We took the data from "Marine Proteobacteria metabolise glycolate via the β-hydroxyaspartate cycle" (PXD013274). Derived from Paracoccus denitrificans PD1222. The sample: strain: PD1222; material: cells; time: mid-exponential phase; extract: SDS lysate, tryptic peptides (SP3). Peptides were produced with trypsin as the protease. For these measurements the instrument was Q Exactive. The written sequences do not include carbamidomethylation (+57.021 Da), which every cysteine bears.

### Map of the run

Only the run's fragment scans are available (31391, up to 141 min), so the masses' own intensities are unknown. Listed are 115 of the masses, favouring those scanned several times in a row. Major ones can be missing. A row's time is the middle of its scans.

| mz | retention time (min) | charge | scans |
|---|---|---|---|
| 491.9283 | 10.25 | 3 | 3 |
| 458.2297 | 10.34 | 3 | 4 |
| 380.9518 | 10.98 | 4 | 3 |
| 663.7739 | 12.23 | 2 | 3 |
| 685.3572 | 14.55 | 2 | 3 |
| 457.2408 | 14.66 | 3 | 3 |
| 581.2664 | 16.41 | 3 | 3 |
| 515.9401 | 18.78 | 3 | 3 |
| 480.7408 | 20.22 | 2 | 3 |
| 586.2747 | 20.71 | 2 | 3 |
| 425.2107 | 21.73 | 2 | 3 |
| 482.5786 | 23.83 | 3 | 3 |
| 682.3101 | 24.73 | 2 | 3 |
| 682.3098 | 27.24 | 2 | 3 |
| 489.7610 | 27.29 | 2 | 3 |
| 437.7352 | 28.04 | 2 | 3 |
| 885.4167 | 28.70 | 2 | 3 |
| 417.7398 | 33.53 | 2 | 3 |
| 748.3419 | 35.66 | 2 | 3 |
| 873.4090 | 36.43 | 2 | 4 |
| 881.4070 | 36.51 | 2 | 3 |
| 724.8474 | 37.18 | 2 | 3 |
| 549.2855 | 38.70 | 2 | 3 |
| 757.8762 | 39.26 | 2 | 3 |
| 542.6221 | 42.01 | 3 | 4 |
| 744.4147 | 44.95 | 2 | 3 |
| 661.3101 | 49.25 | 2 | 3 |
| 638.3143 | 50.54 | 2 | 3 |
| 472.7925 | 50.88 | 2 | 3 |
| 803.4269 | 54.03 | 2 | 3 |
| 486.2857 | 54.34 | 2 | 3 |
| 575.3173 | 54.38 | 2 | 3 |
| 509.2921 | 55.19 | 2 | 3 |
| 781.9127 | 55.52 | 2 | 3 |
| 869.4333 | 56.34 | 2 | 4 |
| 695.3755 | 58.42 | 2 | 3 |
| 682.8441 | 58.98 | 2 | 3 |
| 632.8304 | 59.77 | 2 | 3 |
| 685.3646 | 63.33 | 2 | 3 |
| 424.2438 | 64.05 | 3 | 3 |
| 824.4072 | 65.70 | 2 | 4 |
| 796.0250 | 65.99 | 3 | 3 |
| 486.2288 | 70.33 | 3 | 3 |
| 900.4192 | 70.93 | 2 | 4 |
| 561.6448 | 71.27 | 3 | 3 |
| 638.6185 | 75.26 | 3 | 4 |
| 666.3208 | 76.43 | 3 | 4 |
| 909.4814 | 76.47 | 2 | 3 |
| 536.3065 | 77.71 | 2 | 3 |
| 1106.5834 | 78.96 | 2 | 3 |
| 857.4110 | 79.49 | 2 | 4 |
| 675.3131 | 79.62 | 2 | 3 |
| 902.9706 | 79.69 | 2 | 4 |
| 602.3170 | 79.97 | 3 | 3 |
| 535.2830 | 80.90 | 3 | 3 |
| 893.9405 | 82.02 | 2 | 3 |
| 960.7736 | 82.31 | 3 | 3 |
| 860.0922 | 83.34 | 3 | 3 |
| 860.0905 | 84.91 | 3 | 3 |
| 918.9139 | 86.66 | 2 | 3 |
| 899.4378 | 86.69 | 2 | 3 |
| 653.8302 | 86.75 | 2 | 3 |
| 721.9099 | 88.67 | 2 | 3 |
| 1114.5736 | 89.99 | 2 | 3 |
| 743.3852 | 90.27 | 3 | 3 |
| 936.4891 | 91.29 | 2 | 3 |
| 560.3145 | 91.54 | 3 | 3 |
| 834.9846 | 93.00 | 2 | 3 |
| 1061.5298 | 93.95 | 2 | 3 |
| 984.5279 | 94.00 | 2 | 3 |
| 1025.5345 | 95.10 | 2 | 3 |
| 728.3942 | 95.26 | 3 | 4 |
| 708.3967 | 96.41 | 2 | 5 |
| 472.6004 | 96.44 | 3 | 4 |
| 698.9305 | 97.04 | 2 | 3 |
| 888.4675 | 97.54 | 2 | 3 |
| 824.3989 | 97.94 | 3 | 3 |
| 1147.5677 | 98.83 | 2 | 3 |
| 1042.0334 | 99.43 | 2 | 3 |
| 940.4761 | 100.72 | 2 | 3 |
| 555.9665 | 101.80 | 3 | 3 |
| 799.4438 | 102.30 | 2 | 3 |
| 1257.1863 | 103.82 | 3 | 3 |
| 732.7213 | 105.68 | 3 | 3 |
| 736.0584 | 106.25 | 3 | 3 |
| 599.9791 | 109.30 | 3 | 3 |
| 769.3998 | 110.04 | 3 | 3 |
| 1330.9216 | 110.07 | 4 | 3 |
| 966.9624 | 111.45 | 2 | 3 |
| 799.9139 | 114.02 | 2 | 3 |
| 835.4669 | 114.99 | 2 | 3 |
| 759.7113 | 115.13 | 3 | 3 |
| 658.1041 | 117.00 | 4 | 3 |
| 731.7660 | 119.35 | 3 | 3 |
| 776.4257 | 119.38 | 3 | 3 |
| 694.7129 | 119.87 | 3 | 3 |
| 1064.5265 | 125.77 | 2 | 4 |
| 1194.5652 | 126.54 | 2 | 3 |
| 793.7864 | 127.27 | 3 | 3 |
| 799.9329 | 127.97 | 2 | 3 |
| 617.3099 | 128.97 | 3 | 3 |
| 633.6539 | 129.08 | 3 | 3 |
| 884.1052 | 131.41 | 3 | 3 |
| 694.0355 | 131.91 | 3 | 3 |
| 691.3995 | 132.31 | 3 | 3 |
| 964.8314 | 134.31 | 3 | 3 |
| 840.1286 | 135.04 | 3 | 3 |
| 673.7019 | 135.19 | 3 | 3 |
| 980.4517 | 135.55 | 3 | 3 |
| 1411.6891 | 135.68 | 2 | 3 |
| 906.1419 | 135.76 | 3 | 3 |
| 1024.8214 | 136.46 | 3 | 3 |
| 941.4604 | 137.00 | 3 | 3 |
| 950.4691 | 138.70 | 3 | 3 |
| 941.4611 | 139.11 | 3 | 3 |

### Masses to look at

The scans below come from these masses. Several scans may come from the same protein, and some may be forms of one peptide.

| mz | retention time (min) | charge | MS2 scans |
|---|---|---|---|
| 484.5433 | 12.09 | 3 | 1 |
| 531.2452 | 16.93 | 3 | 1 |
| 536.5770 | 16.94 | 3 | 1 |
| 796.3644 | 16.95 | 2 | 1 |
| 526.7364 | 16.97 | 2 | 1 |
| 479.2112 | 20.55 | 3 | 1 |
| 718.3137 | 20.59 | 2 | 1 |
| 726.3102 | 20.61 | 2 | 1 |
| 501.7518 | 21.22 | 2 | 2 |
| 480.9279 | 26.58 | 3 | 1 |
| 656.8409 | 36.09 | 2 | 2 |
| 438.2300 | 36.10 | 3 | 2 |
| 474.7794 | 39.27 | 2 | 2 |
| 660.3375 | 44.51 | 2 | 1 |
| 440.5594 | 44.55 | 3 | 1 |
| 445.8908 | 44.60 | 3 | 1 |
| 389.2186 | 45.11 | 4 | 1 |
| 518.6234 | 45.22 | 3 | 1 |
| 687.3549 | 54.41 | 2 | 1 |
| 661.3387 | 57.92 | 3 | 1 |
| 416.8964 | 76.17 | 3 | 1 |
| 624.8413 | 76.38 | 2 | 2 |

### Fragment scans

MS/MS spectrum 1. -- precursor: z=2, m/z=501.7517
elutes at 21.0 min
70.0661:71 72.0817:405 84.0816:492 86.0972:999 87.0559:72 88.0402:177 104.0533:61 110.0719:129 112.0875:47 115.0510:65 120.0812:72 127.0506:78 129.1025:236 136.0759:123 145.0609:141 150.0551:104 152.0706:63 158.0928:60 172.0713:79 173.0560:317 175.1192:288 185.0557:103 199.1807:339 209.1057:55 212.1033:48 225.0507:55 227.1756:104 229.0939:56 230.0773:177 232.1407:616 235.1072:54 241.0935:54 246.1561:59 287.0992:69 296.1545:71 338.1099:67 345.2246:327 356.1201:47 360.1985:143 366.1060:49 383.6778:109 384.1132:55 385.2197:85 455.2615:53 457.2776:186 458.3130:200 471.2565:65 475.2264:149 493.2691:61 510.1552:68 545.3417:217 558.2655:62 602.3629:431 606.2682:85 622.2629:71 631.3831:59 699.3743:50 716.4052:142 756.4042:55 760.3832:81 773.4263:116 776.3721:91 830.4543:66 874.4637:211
Fragment matches: 86.10 [immonium L/I], 87.06 [immonium N], 88.04 [a1], 112.09 [immonium R-NH3], 115.05 [int(GG)], 145.06 [a2], 158.09 [y1-NH3], 172.07 [int(GN)], 173.06 [b2], 175.12 [y1], 199.18 [int(II-CO)], 227.18 [int(II)], 229.09 [int(GGN)], 230.08 [b3], 232.14 [y2], 287.10 [b4], 345.22 [y3], 384.11 [b5-NH3], 458.31 [y4], 545.34 [y5], 602.36 [y6], 699.37 [y7-NH3], 716.41 [y7], 756.40 [y8-NH3], 773.43 [y8], 830.45 [y9]
Leading candidate: DGGGNGSIIGR
Posterior probability: 0.99
From: fructose-bisphosphate aldolase (Pden_1920, A1B3C0)

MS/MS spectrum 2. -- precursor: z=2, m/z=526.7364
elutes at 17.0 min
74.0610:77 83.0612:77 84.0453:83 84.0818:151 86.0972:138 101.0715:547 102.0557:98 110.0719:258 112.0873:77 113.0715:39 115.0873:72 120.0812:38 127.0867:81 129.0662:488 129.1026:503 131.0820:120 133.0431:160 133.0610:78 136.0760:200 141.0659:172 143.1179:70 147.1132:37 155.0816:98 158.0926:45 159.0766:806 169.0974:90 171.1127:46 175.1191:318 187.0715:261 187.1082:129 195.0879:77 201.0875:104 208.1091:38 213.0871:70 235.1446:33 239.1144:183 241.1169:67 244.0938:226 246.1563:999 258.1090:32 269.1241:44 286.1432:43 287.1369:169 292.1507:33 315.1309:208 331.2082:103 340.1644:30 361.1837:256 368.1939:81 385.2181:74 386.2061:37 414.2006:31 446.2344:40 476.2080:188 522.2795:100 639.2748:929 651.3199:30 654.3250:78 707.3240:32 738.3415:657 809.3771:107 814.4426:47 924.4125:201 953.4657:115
Fragment matches: 101.07 [a2], 112.09 [immonium R-NH3], 129.07 [b2], 136.08 [immonium Y], 143.12 [int(AV-CO)], 158.09 [y1-NH3], 159.08 [int(AD-CO)], 171.11 [int(AV)], 175.12 [y1], 187.07 [int(AD)], 244.09 [b3], 246.16 [y2], 258.11 [int(ADA)], 287.14 [a4], 315.13 [b4], 361.18 [y3], 386.21 [a5], 414.20 [b5], 476.21 [y4], 639.27 [y5], 738.34 [y6], 809.38 [y7], 924.41 [y8]
Leading candidate: GADAVYDDAR
Posterior probability: 0.99
From: fructose-bisphosphate aldolase (Pden_1920, A1B3C0)

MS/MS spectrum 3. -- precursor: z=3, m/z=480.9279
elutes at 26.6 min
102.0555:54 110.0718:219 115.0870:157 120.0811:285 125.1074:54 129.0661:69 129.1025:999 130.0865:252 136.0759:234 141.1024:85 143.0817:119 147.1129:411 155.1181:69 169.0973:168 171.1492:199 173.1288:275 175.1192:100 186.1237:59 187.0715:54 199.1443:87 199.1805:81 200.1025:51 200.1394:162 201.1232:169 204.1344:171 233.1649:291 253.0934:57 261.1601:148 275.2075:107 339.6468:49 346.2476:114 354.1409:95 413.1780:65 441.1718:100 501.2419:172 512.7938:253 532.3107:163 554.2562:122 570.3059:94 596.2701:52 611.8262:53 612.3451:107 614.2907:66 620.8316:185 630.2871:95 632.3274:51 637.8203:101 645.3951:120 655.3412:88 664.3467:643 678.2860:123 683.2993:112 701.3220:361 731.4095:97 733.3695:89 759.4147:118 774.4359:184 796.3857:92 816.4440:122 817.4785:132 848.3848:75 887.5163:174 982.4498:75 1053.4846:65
Fragment matches: 102.06 [immonium E], 110.07 [immonium H], 129.10 [y1-H2O], 130.09 [y1-NH3], 147.11 [y1], 173.13 [a2], 201.12 [b2], 275.21 [y2], 346.25 [y3], 354.14 [int(TDH)], 441.17 [int(STDH)], 512.79 [y9 2+], 532.31 [y5], 554.26 [b5], 570.31 [y10 2+], 611.83 [y11-H2O 2+], 620.83 [y11 2+], 645.40 [y6], 655.34 [y12-H2O 2+], 664.35 [y12 2+], 774.44 [y7], 796.39 [b7], 887.52 [y8]
Leading candidate: LSTDHLELGEAKK
Posterior probability: 0.99
From: fructose-bisphosphate aldolase (Pden_1920, A1B3C0)

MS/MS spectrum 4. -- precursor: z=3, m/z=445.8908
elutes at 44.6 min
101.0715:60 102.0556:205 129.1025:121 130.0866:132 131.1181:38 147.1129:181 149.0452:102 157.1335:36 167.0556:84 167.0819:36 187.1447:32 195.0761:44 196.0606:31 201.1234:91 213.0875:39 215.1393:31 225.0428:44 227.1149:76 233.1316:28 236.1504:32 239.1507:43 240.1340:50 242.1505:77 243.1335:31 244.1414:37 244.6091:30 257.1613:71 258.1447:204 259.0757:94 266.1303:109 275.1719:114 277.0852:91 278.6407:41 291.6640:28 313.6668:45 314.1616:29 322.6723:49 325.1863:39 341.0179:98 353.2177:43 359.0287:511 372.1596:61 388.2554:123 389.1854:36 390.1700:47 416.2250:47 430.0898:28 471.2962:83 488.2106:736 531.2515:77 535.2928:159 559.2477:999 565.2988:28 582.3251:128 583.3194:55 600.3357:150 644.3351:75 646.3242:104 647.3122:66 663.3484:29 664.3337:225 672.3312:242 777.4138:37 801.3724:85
Fragment matches: 101.07 [immonium Q], 102.06 [immonium E], 129.10 [y1-H2O], 130.09 [y1-NH3], 147.11 [y1], 215.14 [int(LE-CO)], 227.11 [b2-NH3], 242.15 [int(LQ)], 243.13 [int(LE)], 244.14 [b2], 244.61 [b4 2+], 257.16 [y2-H2O], 258.14 [y2-NH3], 259.08 [int(EM(+15.99)-H2O)], 275.17 [y2], 277.09 [int(EM(+15.99))], 372.16 [int(LEM(+15.99)-H2O)], 388.26 [y3], 389.19 [int(M(+15.99)LQ)], 390.17 [int(LEM(+15.99))], 471.30 [y4-CH4SO], 488.21 [b4], 531.25 [b9 2+], 535.29 [y4], 559.25 [b5], 600.34 [y5-CH4SO], 644.34 [a6], 646.32 [y5-H2O], 647.31 [y5-NH3], 664.33 [y5], 672.33 [b6], 777.41 [y6], 801.37 [b7]
Leading candidate: SREDALEM(+15.99)LQK
Posterior probability: 0.99
From: fructose-bisphosphate aldolase (Pden_1920, A1B3C0)

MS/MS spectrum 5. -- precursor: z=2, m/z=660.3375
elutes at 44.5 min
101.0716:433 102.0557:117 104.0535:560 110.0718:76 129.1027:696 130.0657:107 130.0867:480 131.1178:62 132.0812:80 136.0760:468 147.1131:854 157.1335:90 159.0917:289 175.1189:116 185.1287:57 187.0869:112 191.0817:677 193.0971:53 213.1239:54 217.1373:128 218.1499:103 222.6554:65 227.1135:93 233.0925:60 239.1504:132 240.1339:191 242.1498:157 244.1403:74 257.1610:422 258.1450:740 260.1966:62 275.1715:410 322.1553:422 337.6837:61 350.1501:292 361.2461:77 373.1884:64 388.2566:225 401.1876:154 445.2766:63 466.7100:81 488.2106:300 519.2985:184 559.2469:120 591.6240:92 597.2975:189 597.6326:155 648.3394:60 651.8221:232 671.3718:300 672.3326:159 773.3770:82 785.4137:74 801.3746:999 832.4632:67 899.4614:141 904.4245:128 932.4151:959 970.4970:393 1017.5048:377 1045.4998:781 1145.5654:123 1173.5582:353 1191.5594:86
Compared with scan 4, this peptide measures about 15.99 Da lighter. Recurring here: scan 4's b2, b4, b5, b6, b7, y1, y2 and y3. Shifted by that mass: scan 4's y4 to 519.30, y5 to 648.34.
Fragment matches: 101.07 [immonium Q], 102.06 [immonium E], 104.05 [immonium M], 129.10 [y1-H2O], 130.09 [y1-NH3], 147.11 [y1], 157.13 [int(AL-CO)], 185.13 [int(AL)], 227.11 [b2-NH3], 242.15 [int(LQ)], 244.14 [b2], 257.16 [y2-H2O], 258.15 [y2-NH3], 275.17 [y2], 373.19 [int(MLQ)], 388.26 [y3], 401.19 [b7 2+], 466.71 [b8 2+], 488.21 [b4], 519.30 [y4], 559.25 [b5], 648.34 [y5], 651.82 [p-NH3 2+], 672.33 [b6], 773.38 [a7], 801.37 [b7], 832.46 [y7], 904.42 [a8], 932.42 [b8], 1017.50 [a9], 1045.50 [b9], 1145.57 [a10], 1173.56 [b10]
Leading candidate: SREDALEMLQK
Posterior probability: 0.99
From: fructose-bisphosphate aldolase (Pden_1920, A1B3C0)

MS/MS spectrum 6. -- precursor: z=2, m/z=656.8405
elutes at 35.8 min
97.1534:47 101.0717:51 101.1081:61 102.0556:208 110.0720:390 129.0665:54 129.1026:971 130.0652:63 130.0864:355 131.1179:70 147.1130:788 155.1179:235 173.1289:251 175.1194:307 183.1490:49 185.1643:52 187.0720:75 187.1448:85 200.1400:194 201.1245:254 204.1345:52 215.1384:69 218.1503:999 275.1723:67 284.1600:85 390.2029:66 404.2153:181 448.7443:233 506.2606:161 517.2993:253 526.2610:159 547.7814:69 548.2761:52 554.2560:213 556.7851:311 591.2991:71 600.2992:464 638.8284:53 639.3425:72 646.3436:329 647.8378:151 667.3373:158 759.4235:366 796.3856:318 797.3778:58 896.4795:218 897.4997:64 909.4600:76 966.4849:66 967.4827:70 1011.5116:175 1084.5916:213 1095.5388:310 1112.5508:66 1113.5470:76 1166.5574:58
Relative to scan 3, this peptide measures about 128.10 Da lighter. Shared peaks include that scan's b2, b5, b7 and y1. Moved by the same mass: scan 3's y3 to 218.15 (y2 here), y5 to 404.22 (y4 here), y6 to 517.30 (y5 here), y7 to 646.34 (y6 here), y8 to 759.42 (y7 here).
Fragment matches: 101.11 [immonium K], 102.06 [immonium E], 110.07 [immonium H], 129.10 [y1-H2O], 130.09 [y1-NH3], 147.11 [y1], 173.13 [a2], 187.07 [int(GE)], 200.14 [y2-H2O], 201.12 [b2], 218.15 [y2], 284.16 [b3-H2O], 404.22 [y4], 448.74 [y8 2+], 506.26 [y9 2+], 517.30 [y5], 526.26 [a5], 547.78 [y10-H2O 2+], 548.28 [b10 2+], 554.26 [b5], 556.79 [y10 2+], 591.30 [y11-H2O 2+], 600.30 [y11 2+], 639.34 [a6], 646.34 [y6], 647.84 [p-H2O 2+], 667.34 [b6], 759.42 [y7], 796.39 [b7], 896.48 [y8], 909.46 [b8], 966.48 [b9], 967.48 [b9 isotope], 1011.51 [y9], 1095.54 [b10], 1112.55 [y10], 1113.55 [y10 isotope], 1166.56 [b11]
Leading candidate: LSTDHLELGEAK
Posterior probability: 0.99
From: fructose-bisphosphate aldolase (Pden_1920, A1B3C0)

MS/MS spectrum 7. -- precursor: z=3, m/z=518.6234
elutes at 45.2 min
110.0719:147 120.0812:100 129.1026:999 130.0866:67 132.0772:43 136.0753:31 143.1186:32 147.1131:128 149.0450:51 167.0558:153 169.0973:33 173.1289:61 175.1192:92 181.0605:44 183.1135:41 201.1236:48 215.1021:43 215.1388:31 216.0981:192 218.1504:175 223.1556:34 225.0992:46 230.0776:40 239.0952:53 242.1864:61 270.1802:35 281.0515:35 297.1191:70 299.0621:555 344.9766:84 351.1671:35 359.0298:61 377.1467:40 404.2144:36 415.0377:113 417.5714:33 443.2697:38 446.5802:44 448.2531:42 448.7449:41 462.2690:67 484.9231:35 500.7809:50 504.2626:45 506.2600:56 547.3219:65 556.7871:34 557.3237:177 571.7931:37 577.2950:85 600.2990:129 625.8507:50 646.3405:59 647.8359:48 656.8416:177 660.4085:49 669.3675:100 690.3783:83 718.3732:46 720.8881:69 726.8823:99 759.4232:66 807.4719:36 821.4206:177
Against scan 6, the neutral mass is about 241.18 Da heavier. The peaks in common include scan 6's y2, y4, y6, y7, y8 2+, y9 2+, y10 2+ and y11 2+.
Fragment matches: 110.07 [immonium H], 129.10 [y1-H2O], 130.09 [y1-NH3], 147.11 [y1], 201.12 [y2-NH3], 218.15 [y2], 242.19 [b2], 404.21 [y4], 448.74 [y8 2+], 506.26 [y9 2+], 556.79 [y10 2+], 600.30 [y11 2+], 646.34 [y6], 647.84 [y12-H2O 2+], 656.84 [y12 2+], 720.89 [y13 2+], 759.42 [y7]
Leading candidate: IKLSTDHLELGEAK
Posterior probability: 0.99
From: fructose-bisphosphate aldolase (Pden_1920, A1B3C0)

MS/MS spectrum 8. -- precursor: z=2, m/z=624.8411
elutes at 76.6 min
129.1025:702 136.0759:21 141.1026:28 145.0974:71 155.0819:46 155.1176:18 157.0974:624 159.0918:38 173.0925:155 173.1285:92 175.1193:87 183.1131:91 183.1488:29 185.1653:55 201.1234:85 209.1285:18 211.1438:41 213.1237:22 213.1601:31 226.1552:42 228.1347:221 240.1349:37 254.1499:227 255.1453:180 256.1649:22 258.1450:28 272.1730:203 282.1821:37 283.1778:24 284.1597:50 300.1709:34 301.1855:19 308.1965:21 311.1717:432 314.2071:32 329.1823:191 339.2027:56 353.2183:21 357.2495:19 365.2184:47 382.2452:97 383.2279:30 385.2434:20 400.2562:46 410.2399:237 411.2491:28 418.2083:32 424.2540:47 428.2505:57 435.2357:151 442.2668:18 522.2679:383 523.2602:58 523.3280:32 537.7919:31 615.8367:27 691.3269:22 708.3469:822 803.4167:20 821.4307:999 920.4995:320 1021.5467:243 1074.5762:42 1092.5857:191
Fragment matches: 129.10 [a2], 136.08 [immonium Y], 145.10 [int(AT-CO)], 155.08 [int(AT-H2O)], 157.10 [b2], 159.09 [immonium W], 173.09 [int(AT)], 173.13 [int(TV-CO)], 175.12 [y1], 183.11 [int(TV-H2O)], 185.17 [int(VI-CO)], 201.12 [int(TV)], 213.16 [int(VI)], 228.13 [b3], 255.15 [y2-NH3], 272.17 [y2], 300.17 [int(IW)], 301.19 [a4], 311.17 [b4-H2O], 314.21 [int(TVI)], 329.18 [b4], 385.24 [int(ATVI)], 400.26 [a5], 410.24 [b5-H2O], 418.21 [y3-NH3], 428.25 [b5], 435.24 [y3], 522.27 [y4], 523.33 [b6-H2O], 537.79 [y9-H2O 2+], 615.84 [p-H2O 2+], 691.33 [y5-NH3], 708.35 [y5], 803.42 [y6-H2O], 821.43 [y6], 920.50 [y7], 1021.55 [y8], 1092.59 [y9]
Leading candidate: GVATVIWSYPR
Posterior probability: 0.99
From: fructose-bisphosphate aldolase (Pden_1920, A1B3C0)

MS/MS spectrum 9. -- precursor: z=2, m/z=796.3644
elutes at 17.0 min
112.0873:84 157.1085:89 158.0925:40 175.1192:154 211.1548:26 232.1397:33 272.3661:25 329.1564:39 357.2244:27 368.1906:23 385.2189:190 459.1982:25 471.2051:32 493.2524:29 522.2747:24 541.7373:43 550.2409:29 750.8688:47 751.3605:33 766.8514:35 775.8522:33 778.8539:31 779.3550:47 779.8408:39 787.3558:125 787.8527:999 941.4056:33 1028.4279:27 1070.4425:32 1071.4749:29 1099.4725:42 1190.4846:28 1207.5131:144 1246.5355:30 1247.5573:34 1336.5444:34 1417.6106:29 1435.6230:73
Fragment matches: 112.09 [immonium R-NH3], 157.11 [y1-H2O], 158.09 [y1-NH3], 175.12 [y1], 232.14 [y2], 329.16 [y3-NH3], 357.22 [a3], 368.19 [b3-NH3], 385.22 [b3], 471.21 [b7 2+], 493.25 [y4], 522.27 [b4], 541.74 [b9-NH3 2+], 550.24 [b9 2+], 787.36 [p-H2O 2+], 787.85 [p-NH3 2+], 941.41 [b7], 1028.43 [b8], 1070.44 [y9], 1071.47 [a9], 1099.47 [b9], 1190.48 [y10-NH3], 1207.51 [y10], 1246.54 [b10], 1336.54 [y11], 1417.61 [b12], 1435.62 [y12]
Leading candidate: RVEHCMQSAFNGR
Posterior probability: 0.99
From: fructose-bisphosphate aldolase (Pden_1920, A1B3C0)

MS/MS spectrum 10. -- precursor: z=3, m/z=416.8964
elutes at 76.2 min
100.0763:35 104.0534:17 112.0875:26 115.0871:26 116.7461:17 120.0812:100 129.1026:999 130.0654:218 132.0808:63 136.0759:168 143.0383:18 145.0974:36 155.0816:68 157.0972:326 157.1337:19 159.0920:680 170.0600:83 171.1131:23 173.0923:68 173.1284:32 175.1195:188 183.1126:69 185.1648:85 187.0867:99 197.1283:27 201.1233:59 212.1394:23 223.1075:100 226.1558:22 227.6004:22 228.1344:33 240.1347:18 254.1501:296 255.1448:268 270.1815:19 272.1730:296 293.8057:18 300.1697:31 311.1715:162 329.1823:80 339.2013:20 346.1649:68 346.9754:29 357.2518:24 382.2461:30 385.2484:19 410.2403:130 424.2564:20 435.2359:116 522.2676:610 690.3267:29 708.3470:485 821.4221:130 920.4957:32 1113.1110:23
The same neutral mass as scan 8, at another charge and at about the same time. Recurring here: that scan's b3, b4, y1, y2, y3, y4, y5 and y7.
Fragment matches: 112.09 [immonium R-NH3], 129.10 [a2], 136.08 [immonium Y], 145.10 [int(AT-CO)], 155.08 [int(AT-H2O)], 157.10 [b2], 159.09 [immonium W], 171.11 [int(VA)], 173.09 [int(AT)], 173.13 [int(TV-CO)], 175.12 [y1], 183.11 [int(TV-H2O)], 201.12 [int(TV)], 228.13 [b3], 255.14 [y2-NH3], 272.17 [y2], 300.17 [int(IW)], 311.17 [b4-H2O], 329.18 [b4], 346.16 [y5-NH3 2+], 410.24 [b5-H2O], 435.24 [y3], 522.27 [y4], 708.35 [y5], 920.50 [y7]
Leading candidate: GVATVIWSYPR
Posterior probability: 0.99
From: fructose-bisphosphate aldolase (Pden_1920, A1B3C0)

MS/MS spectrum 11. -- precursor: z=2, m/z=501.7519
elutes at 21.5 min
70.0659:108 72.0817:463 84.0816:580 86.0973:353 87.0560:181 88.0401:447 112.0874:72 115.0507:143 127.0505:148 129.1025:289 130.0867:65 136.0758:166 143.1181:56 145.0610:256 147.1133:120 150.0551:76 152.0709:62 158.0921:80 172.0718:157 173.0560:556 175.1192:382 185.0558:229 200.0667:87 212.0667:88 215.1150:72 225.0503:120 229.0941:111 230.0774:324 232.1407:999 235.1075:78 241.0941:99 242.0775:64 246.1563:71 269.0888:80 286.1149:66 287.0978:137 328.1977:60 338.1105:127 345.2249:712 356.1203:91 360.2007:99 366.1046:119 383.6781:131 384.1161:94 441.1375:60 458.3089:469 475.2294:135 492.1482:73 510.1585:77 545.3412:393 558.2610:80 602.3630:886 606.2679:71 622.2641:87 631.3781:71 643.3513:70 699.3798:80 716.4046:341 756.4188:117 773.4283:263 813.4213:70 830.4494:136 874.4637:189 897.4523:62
The same precursor as scan 1. Shared peaks include that scan's y2, y3, y4, y5, y6, y7, y8 and y9.
Fragment matches: 86.10 [immonium L/I], 87.06 [immonium N], 88.04 [a1], 112.09 [immonium R-NH3], 115.05 [int(GG)], 145.06 [a2], 158.09 [y1-NH3], 172.07 [int(GN)], 173.06 [b2], 175.12 [y1], 212.07 [b3-H2O], 215.12 [y2-NH3], 229.09 [int(GGN)], 230.08 [b3], 232.14 [y2], 269.09 [b4-H2O], 286.11 [int(GGGN)], 287.10 [b4], 328.20 [y3-NH3], 345.22 [y3], 384.12 [b5-NH3], 441.14 [b6-NH3], 458.31 [y4], 545.34 [y5], 602.36 [y6], 699.38 [y7-NH3], 716.40 [y7], 773.43 [y8], 813.42 [y9-NH3], 830.45 [y9]
Leading candidate: DGGGNGSIIGR
Posterior probability: 0.99
From: fructose-bisphosphate aldolase (Pden_1920, A1B3C0)

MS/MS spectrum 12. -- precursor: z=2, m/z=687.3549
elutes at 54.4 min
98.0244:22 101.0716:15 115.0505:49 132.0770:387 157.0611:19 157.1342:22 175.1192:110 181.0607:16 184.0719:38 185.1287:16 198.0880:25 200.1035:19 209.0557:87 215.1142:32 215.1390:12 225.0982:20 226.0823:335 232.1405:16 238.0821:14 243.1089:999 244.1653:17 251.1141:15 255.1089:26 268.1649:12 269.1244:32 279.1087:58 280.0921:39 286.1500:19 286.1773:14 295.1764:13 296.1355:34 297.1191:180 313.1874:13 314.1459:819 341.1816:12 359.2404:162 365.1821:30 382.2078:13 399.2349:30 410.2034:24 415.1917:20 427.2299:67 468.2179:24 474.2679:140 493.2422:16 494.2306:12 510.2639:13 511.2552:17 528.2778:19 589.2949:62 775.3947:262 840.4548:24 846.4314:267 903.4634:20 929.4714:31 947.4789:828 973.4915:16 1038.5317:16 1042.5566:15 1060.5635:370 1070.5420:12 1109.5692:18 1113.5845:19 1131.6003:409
Fragment matches: 101.07 [immonium Q], 157.13 [int(AI-CO)], 175.12 [y1], 185.13 [int(AI)], 200.10 [int(QA)], 215.11 [a2], 215.14 [int(IT)], 225.10 [b2-H2O], 226.08 [b2-NH3], 243.11 [b2], 268.16 [int(AIT-H2O)], 286.15 [a3], 286.18 [int(AIT)], 296.14 [b3-H2O], 297.12 [b3-NH3], 313.19 [int(QAI)], 314.15 [b3], 359.24 [y3], 399.23 [a4], 410.20 [b4-NH3], 427.23 [b4], 474.27 [y4], 510.26 [b5-H2O], 511.26 [b5-NH3], 528.28 [b5], 589.29 [y5], 775.39 [y7], 846.43 [y8], 929.47 [y9-H2O], 947.48 [y9], 1042.56 [y10-H2O], 1060.56 [y10], 1113.58 [y11-H2O], 1131.60 [y11]
Leading candidate: NQAITASVDDALR
Posterior probability: 0.99
From: fructose-bisphosphate aldolase (Pden_1920, A1B3C0)

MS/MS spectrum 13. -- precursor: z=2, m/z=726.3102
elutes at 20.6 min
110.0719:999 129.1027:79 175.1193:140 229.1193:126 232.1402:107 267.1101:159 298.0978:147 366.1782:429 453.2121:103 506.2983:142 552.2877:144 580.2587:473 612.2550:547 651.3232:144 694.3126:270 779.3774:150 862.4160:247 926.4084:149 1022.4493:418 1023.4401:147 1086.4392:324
Fragment matches: 110.07 [immonium H], 175.12 [y1], 229.12 [b2], 232.14 [y2], 267.11 [int(EH)], 298.10 [int(HC)], 366.18 [b3], 580.26 [y10-CH4SO 2+], 612.26 [y10 2+], 651.32 [y6], 694.31 [p-CH4SO 2+], 779.38 [y7], 862.42 [y8-CH4SO], 926.41 [y8], 1022.45 [y9-CH4SO], 1086.44 [y9]
Leading candidate: VEHCM(+15.99)QSAFNGR
Posterior probability: 0.99
From: fructose-bisphosphate aldolase (Pden_1920, A1B3C0)

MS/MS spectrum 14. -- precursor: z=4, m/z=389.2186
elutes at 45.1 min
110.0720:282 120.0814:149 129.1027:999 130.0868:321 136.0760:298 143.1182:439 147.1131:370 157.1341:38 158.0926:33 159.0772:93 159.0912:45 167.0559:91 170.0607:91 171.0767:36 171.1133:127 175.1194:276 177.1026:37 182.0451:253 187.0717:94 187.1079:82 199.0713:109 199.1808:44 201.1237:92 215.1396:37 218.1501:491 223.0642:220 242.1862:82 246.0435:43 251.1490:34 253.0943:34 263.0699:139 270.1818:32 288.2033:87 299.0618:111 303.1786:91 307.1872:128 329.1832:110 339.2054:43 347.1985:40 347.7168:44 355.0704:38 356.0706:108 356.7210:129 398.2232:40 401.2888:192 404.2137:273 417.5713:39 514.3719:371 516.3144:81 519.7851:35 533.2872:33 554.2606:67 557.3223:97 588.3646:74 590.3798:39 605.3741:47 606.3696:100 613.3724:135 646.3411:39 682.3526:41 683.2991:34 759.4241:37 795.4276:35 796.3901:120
The same neutral mass as scan 7, in a different charge state and at about the same time. Recurring here: scan 7's b2, y1, y2, y4, y6 and y7.
Fragment matches: 110.07 [immonium H], 129.10 [y1-H2O], 130.09 [y1-NH3], 147.11 [y1], 201.12 [y2-NH3], 218.15 [y2], 242.19 [b2], 329.18 [y3-H2O], 398.22 [b7 2+], 404.21 [y4], 646.34 [y6], 759.42 [y7]
Leading candidate: IKLSTDHLELGEAK
Posterior probability: 0.99
From: fructose-bisphosphate aldolase (Pden_1920, A1B3C0)

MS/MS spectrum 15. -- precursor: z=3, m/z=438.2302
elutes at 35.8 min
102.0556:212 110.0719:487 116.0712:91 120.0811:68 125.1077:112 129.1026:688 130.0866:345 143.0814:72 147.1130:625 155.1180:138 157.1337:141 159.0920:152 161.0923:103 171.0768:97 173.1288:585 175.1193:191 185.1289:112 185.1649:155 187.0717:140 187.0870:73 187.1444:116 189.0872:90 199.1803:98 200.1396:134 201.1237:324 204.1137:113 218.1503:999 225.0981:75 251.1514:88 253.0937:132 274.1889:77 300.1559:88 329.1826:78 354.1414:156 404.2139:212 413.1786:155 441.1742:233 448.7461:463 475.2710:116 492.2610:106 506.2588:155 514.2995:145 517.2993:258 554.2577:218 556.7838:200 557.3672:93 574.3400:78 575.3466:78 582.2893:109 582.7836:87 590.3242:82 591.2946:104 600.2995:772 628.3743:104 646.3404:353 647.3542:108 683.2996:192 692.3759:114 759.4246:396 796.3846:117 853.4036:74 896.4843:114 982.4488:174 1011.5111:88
Same neutral mass as scan 6, in a different charge state and at about the same time. The peaks in common include scan 6's y6, y7, y8, y8 2+, y9, y9 2+, y10 2+ and y11 2+.
Fragment matches: 102.06 [immonium E], 110.07 [immonium H], 129.10 [y1-H2O], 130.09 [y1-NH3], 147.11 [y1], 161.09 [int(ST-CO)], 171.08 [int(ST-H2O)], 173.13 [a2], 187.07 [int(GE)], 189.09 [int(ST)], 200.14 [y2-H2O], 201.12 [b2], 218.15 [y2], 225.10 [int(DH-CO)], 251.15 [int(HL)], 253.09 [int(DH)], 300.16 [int(ELG)], 329.18 [y3-H2O], 354.14 [int(TDH)], 404.21 [y4], 441.17 [int(STDH)], 448.75 [y8 2+], 506.26 [y9 2+], 517.30 [y5], 554.26 [b5], 556.78 [y10 2+], 591.29 [y11-H2O 2+], 600.30 [y11 2+], 646.34 [y6], 759.42 [y7], 796.38 [b7], 896.48 [y8], 1011.51 [y9]
Leading candidate: LSTDHLELGEAK
Posterior probability: 0.99
From: fructose-bisphosphate aldolase (Pden_1920, A1B3C0)

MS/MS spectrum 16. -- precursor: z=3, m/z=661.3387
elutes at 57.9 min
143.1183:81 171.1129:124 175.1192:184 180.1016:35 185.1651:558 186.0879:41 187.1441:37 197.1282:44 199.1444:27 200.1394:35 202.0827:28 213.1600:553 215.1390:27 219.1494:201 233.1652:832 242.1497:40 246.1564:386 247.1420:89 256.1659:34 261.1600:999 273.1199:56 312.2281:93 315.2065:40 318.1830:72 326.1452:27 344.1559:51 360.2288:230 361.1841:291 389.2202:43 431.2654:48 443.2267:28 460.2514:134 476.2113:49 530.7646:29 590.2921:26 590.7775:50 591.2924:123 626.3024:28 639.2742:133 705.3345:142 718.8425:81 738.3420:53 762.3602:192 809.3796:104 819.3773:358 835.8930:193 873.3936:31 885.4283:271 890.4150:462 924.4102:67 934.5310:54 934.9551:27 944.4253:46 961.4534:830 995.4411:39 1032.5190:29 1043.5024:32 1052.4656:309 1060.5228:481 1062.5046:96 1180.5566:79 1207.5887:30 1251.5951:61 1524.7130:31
Against scan 2, the neutral mass is about 929.54 Da heavier. Shared peaks include that scan's y1, y2, y3, y4, y5, y6, y7 and y8.
Fragment matches: 175.12 [y1], 185.17 [a2], 186.09 [int(GGA)], 202.08 [int(SGG)], 213.16 [b2], 246.16 [y2], 273.12 [int(SGGA)], 312.23 [b3], 344.16 [y3-NH3], 361.18 [y3], 476.21 [y4], 626.30 [y12 2+], 639.27 [y5], 718.84 [y15 2+], 738.34 [y6], 762.36 [y16 2+], 809.38 [y7], 835.89 [y17 2+], 885.43 [y18 2+], 924.41 [y8], 934.96 [y19 2+], 995.44 [y9], 1052.47 [y10], 1180.56 [y11], 1251.60 [y12]
Leading candidate: IVVFSGGAAKGADAVYDDAR
Posterior probability: 0.99
From: fructose-bisphosphate aldolase (Pden_1920, A1B3C0)
Probably co-isolated: LFVAANNMVGER (2+), giving 261.16 [b2], 360.23 [b3], 431.27 [b4], 460.25 [y4], 591.29 [y5], 705.33 [y6], 819.38 [y7], 890.42 [y8], 961.45 [y9], 1060.52 [y10], 1207.59 [y11]

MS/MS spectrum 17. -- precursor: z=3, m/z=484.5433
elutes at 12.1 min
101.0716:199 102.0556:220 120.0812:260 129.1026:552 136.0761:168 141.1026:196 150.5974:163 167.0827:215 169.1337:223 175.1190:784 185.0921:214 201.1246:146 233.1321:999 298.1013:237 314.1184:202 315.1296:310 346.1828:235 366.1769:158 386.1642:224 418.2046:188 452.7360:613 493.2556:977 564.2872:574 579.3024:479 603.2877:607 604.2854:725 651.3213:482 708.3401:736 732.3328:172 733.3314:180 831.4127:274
Same neutral mass as scan 13, at another charge, but 9 min earlier. Shared peaks include scan 13's b3, y1 and y6.
Fragment matches: 101.07 [immonium Q], 102.06 [immonium E], 120.08 [immonium F], 175.12 [y1], 201.12 [a2], 346.18 [y3], 366.18 [b3], 493.26 [y4], 564.29 [y5], 651.32 [y6]
Leading candidate: VEHCM(+15.99)QSAFNGR
Posterior probability: 0.99
From: fructose-bisphosphate aldolase (Pden_1920, A1B3C0)

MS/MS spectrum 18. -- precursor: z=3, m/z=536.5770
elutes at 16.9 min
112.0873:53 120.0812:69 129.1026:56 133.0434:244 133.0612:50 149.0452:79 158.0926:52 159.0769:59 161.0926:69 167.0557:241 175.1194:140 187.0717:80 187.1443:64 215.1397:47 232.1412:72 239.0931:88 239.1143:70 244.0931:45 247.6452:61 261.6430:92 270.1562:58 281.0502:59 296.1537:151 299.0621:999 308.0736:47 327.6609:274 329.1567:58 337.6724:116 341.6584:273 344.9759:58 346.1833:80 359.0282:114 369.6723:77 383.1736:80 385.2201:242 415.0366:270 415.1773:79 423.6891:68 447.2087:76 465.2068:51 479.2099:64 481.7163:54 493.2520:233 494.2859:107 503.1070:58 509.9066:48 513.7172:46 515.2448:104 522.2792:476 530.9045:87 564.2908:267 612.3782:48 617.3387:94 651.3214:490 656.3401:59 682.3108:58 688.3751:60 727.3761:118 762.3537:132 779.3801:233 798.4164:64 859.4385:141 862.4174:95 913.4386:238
Against scan 9, the neutral mass is about 15.99 Da heavier. The peaks in common include scan 9's b3, b4, y1, y2 and y4. Shifted by that mass, divided by the ion's charge: scan 9's b7 2+ to 479.21.
Fragment matches: 112.09 [immonium R-NH3], 120.08 [b2-NH3 2+], 133.04 [immonium C(cam)], 158.09 [y1-NH3], 175.12 [y1], 232.14 [y2], 261.64 [b4 2+], 329.16 [y3-NH3], 341.66 [b5 2+], 346.18 [y3], 385.22 [b3], 415.18 [b6 2+], 479.21 [b7 2+], 493.25 [y4], 494.29 [a4], 513.72 [b8-H2O 2+], 515.24 [p-CH4SO 3+], 522.28 [b4], 530.90 [p-NH3 3+], 564.29 [y5], 651.32 [y6], 682.31 [b5], 762.35 [y7-NH3], 779.38 [y7], 862.42 [y8-CH4SO]
Leading candidate: RVEHCM(+15.99)QSAFNGR
Posterior probability: 0.99
From: fructose-bisphosphate aldolase (Pden_1920, A1B3C0)

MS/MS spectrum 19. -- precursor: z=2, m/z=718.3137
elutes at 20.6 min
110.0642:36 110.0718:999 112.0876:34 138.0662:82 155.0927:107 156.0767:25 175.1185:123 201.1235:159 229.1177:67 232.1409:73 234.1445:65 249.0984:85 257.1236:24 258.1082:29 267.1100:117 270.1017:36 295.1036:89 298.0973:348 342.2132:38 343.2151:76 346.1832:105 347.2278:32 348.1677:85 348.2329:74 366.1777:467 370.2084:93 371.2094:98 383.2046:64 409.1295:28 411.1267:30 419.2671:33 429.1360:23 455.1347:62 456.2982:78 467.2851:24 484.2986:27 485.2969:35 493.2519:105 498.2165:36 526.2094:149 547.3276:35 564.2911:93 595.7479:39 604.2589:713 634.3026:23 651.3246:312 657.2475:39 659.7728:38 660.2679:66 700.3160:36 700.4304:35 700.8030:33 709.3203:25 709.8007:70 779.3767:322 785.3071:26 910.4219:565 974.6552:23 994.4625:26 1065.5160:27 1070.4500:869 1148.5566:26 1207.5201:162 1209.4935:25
Compared with scan 13, this peptide measures about 15.99 Da lighter. Shared peaks include scan 13's b2, b3, y1, y2, y6 and y7. Moved by the same mass, divided by the ion's charge: scan 13's y8 to 910.42, y9 to 1070.45, y10 2+ to 604.26.
Fragment matches: 110.07 [immonium H], 112.09 [immonium R-NH3], 175.12 [y1], 201.12 [a2], 229.12 [b2], 232.14 [y2], 249.10 [int(EH-H2O)], 267.11 [int(EH)], 270.10 [int(HC-CO)], 298.10 [int(HC)], 346.18 [y3], 348.17 [b3-H2O], 366.18 [b3], 429.14 [int(HCM)], 493.25 [y4], 498.22 [a4], 526.21 [b4], 564.29 [y5], 595.75 [y10-NH3 2+], 604.26 [y10 2+], 634.30 [y6-NH3], 651.32 [y6], 657.25 [b5], 659.77 [y11-H2O 2+], 660.27 [y11-NH3 2+], 709.80 [p-NH3 2+], 779.38 [y7], 785.31 [b6], 910.42 [y8], 1070.45 [y9], 1207.52 [y10]
Leading candidate: VEHCMQSAFNGR
Posterior probability: 0.99
From: fructose-bisphosphate aldolase (Pden_1920, A1B3C0)

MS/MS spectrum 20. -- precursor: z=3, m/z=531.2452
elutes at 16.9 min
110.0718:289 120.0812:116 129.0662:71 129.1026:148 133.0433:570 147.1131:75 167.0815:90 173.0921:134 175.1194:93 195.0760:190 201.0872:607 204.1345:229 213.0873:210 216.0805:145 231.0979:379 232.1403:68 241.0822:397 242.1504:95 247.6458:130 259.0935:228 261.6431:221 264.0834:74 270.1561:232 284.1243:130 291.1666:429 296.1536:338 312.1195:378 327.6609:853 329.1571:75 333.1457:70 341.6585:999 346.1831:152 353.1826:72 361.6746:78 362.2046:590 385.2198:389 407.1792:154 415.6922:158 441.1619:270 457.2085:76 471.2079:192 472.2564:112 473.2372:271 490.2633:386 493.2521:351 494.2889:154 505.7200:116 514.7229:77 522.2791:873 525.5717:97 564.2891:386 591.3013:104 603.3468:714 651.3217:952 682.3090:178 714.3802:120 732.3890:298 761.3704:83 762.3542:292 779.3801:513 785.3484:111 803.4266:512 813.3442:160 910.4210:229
Same neutral mass as scan 9, at another charge and at about the same time. The peaks in common include that scan's b3, b4, b7 2+, y1, y2 and y4.
Fragment matches: 110.07 [immonium H], 120.08 [immonium F], 133.04 [immonium C(cam)], 175.12 [y1], 232.14 [y2], 261.64 [b4 2+], 329.16 [y3-NH3], 333.15 [b5-NH3 2+], 341.66 [b5 2+], 346.18 [y3], 385.22 [b3], 407.18 [b6 2+], 471.21 [b7 2+], 493.25 [y4], 505.72 [b8-H2O 2+], 514.72 [b8 2+], 522.28 [b4], 525.57 [p-NH3 3+], 564.29 [y5], 651.32 [y6], 682.31 [b5], 761.37 [y7-H2O], 762.35 [y7-NH3], 779.38 [y7], 813.34 [b6], 910.42 [y8]
Leading candidate: RVEHCMQSAFNGR
Posterior probability: 0.99
From: fructose-bisphosphate aldolase (Pden_1920, A1B3C0)

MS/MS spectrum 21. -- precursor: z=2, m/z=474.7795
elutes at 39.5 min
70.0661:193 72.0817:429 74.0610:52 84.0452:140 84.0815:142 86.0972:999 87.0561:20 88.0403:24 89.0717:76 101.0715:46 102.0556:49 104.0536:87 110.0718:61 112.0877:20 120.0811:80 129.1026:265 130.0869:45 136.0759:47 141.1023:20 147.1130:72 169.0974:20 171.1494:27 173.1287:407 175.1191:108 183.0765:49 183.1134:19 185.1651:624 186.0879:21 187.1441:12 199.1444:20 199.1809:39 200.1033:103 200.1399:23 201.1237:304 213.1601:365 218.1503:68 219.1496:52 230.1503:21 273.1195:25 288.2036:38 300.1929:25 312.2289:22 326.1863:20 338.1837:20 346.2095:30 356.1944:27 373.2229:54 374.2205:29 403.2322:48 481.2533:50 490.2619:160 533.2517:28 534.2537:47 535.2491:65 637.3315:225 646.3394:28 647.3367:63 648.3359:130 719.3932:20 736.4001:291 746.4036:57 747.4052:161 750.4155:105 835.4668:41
Relative to scan 16, the neutral mass is about 1033.45 Da lighter. The peaks in common include scan 16's b2 and b3. Moved by the same mass: that scan's y12 to 218.15 (y2 here).
Fragment matches: 72.08 [immonium V], 84.08 [immonium K-NH3], 86.10 [immonium L/I], 120.08 [immonium F], 129.10 [y1-H2O], 130.09 [y1-NH3], 147.11 [y1], 171.15 [int(VV-CO)], 185.17 [a2], 186.09 [int(GGA)], 199.14 [int(VV)], 200.10 [int(GAA)], 200.14 [y2-H2O], 201.12 [y2-NH3], 213.16 [b2], 218.15 [y2], 273.12 [int(SGGA)], 312.23 [b3], 346.21 [y4], 403.23 [y5], 490.26 [y6], 637.33 [y7], 736.40 [y8], 835.47 [y9]
Leading candidate: IVVFSGGAAK
Posterior probability: 0.99
From: fructose-bisphosphate aldolase (Pden_1920, A1B3C0)

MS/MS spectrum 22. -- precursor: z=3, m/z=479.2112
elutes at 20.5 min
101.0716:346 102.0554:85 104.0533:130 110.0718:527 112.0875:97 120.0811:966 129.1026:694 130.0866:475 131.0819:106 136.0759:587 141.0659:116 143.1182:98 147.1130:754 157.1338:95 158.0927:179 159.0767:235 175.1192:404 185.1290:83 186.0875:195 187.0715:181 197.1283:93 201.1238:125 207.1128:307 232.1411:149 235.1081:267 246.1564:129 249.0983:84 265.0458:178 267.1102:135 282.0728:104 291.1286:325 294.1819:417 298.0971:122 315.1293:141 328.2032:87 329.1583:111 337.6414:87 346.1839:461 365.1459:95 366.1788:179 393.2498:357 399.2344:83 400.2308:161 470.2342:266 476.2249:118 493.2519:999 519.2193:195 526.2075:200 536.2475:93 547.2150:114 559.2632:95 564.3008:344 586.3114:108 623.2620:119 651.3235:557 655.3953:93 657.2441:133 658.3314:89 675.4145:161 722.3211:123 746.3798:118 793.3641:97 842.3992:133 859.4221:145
The same neutral mass as scan 19, in a different charge state and at about the same time. The peaks in common include that scan's b3, b4, b5, y1, y2, y3, y4 and y6.
Fragment matches: 101.07 [immonium Q], 102.06 [immonium E], 104.05 [immonium M], 110.07 [immonium H], 112.09 [immonium R-NH3], 120.08 [immonium F], 158.09 [y1-NH3], 175.12 [y1], 201.12 [a2], 232.14 [y2], 329.16 [y3-NH3], 346.18 [y3], 366.18 [b3], 476.22 [y4-NH3], 493.25 [y4], 526.21 [b4], 651.32 [y6], 657.24 [b5]
Leading candidate: VEHCMQSAFNGR
Posterior probability: 0.99
From: fructose-bisphosphate aldolase (Pden_1920, A1B3C0)

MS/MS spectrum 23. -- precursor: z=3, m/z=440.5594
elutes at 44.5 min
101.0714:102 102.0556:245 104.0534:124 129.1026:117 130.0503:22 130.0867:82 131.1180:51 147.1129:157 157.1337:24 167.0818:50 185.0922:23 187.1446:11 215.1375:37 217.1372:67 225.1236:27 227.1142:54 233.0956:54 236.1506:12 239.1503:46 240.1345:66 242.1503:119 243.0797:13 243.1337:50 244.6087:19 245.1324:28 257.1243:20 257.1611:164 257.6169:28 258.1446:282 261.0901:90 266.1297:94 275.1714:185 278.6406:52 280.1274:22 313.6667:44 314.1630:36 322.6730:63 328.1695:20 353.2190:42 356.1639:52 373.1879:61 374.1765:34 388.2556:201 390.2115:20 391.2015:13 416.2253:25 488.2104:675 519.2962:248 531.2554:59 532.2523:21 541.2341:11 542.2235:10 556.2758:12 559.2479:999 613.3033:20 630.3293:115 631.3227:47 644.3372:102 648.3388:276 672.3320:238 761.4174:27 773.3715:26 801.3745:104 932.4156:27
The same neutral mass as scan 5, in a different charge state and at about the same time. Shared peaks include scan 5's b6, b7, b8, y1, y2, y3, y4 and y5.
Fragment matches: 101.07 [immonium Q], 102.06 [immonium E], 104.05 [immonium M], 129.10 [y1-H2O], 130.09 [y1-NH3], 147.11 [y1], 215.14 [int(LE-CO)], 217.14 [int(ML-CO)], 225.12 [int(LE-H2O)], 227.11 [b2-NH3], 233.10 [int(EM-CO)], 242.15 [int(LQ)], 243.08 [int(EM-H2O)], 243.13 [int(LE)], 244.61 [b4 2+], 245.13 [int(ML)], 257.16 [y2-H2O], 258.14 [y2-NH3], 261.09 [int(EM)], 275.17 [y2], 280.13 [b5 2+], 356.16 [int(LEM-H2O)], 373.19 [int(MLQ)], 374.18 [int(LEM)], 388.26 [y3], 488.21 [b4], 519.30 [y4], 531.26 [a5], 541.23 [b5-H2O], 542.22 [b5-NH3], 559.25 [b5], 630.33 [y5-H2O], 644.34 [a6], 648.34 [y5], 672.33 [b6], 761.42 [y6], 801.37 [b7], 932.42 [b8]
Leading candidate: SREDALEMLQK
Posterior probability: 0.99
From: fructose-bisphosphate aldolase (Pden_1920, A1B3C0)

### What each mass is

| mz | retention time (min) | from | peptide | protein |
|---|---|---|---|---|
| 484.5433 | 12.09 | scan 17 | VEHCM(+15.99)QSAFNGR | fructose-bisphosphate aldolase (A1B3C0) |
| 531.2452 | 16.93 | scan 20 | RVEHCMQSAFNGR | fructose-bisphosphate aldolase (A1B3C0) |
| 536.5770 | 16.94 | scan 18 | RVEHCM(+15.99)QSAFNGR | fructose-bisphosphate aldolase (A1B3C0) |
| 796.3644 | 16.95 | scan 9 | RVEHCMQSAFNGR | fructose-bisphosphate aldolase (A1B3C0) |
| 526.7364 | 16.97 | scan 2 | GADAVYDDAR | fructose-bisphosphate aldolase (A1B3C0) |
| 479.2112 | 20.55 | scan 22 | VEHCMQSAFNGR | fructose-bisphosphate aldolase (A1B3C0) |
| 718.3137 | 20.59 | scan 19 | VEHCMQSAFNGR | fructose-bisphosphate aldolase (A1B3C0) |
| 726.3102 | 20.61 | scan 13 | VEHCM(+15.99)QSAFNGR | fructose-bisphosphate aldolase (A1B3C0) |
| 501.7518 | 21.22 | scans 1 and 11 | DGGGNGSIIGR | fructose-bisphosphate aldolase (A1B3C0) |
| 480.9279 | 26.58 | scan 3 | LSTDHLELGEAKK | fructose-bisphosphate aldolase (A1B3C0) |
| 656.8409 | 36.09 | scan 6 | LSTDHLELGEAK | fructose-bisphosphate aldolase (A1B3C0) |
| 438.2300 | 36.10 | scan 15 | LSTDHLELGEAK | fructose-bisphosphate aldolase (A1B3C0) |
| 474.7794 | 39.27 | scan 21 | IVVFSGGAAK | fructose-bisphosphate aldolase (A1B3C0) |
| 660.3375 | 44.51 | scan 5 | SREDALEMLQK | fructose-bisphosphate aldolase (A1B3C0) |
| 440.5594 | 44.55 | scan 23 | SREDALEMLQK | fructose-bisphosphate aldolase (A1B3C0) |
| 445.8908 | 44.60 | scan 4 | SREDALEM(+15.99)LQK | fructose-bisphosphate aldolase (A1B3C0) |
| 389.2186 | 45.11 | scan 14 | IKLSTDHLELGEAK | fructose-bisphosphate aldolase (A1B3C0) |
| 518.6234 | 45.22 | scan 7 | IKLSTDHLELGEAK | fructose-bisphosphate aldolase (A1B3C0) |
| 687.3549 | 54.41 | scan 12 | NQAITASVDDALR | fructose-bisphosphate aldolase (A1B3C0) |
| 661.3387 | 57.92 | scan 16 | IVVFSGGAAKGADAVYDDAR | fructose-bisphosphate aldolase (A1B3C0) |
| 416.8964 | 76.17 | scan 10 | GVATVIWSYPR | fructose-bisphosphate aldolase (A1B3C0) |
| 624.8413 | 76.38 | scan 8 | GVATVIWSYPR | fructose-bisphosphate aldolase (A1B3C0) |

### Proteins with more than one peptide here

- Scans 1, 2, 3, 4, 5, 6, 7, 8, 9, 10, 11, 12, 13, 14, 15, 16, 17, 18, 19, 20, 21, 22 and 23: 12 peptides of fructose-bisphosphate aldolase (Pden_1920, A1B3C0). These scans cover residues 119-131, 166-176, 208-222, 237-249, 251-270, 274-284 and 290-300 of its 309 residues.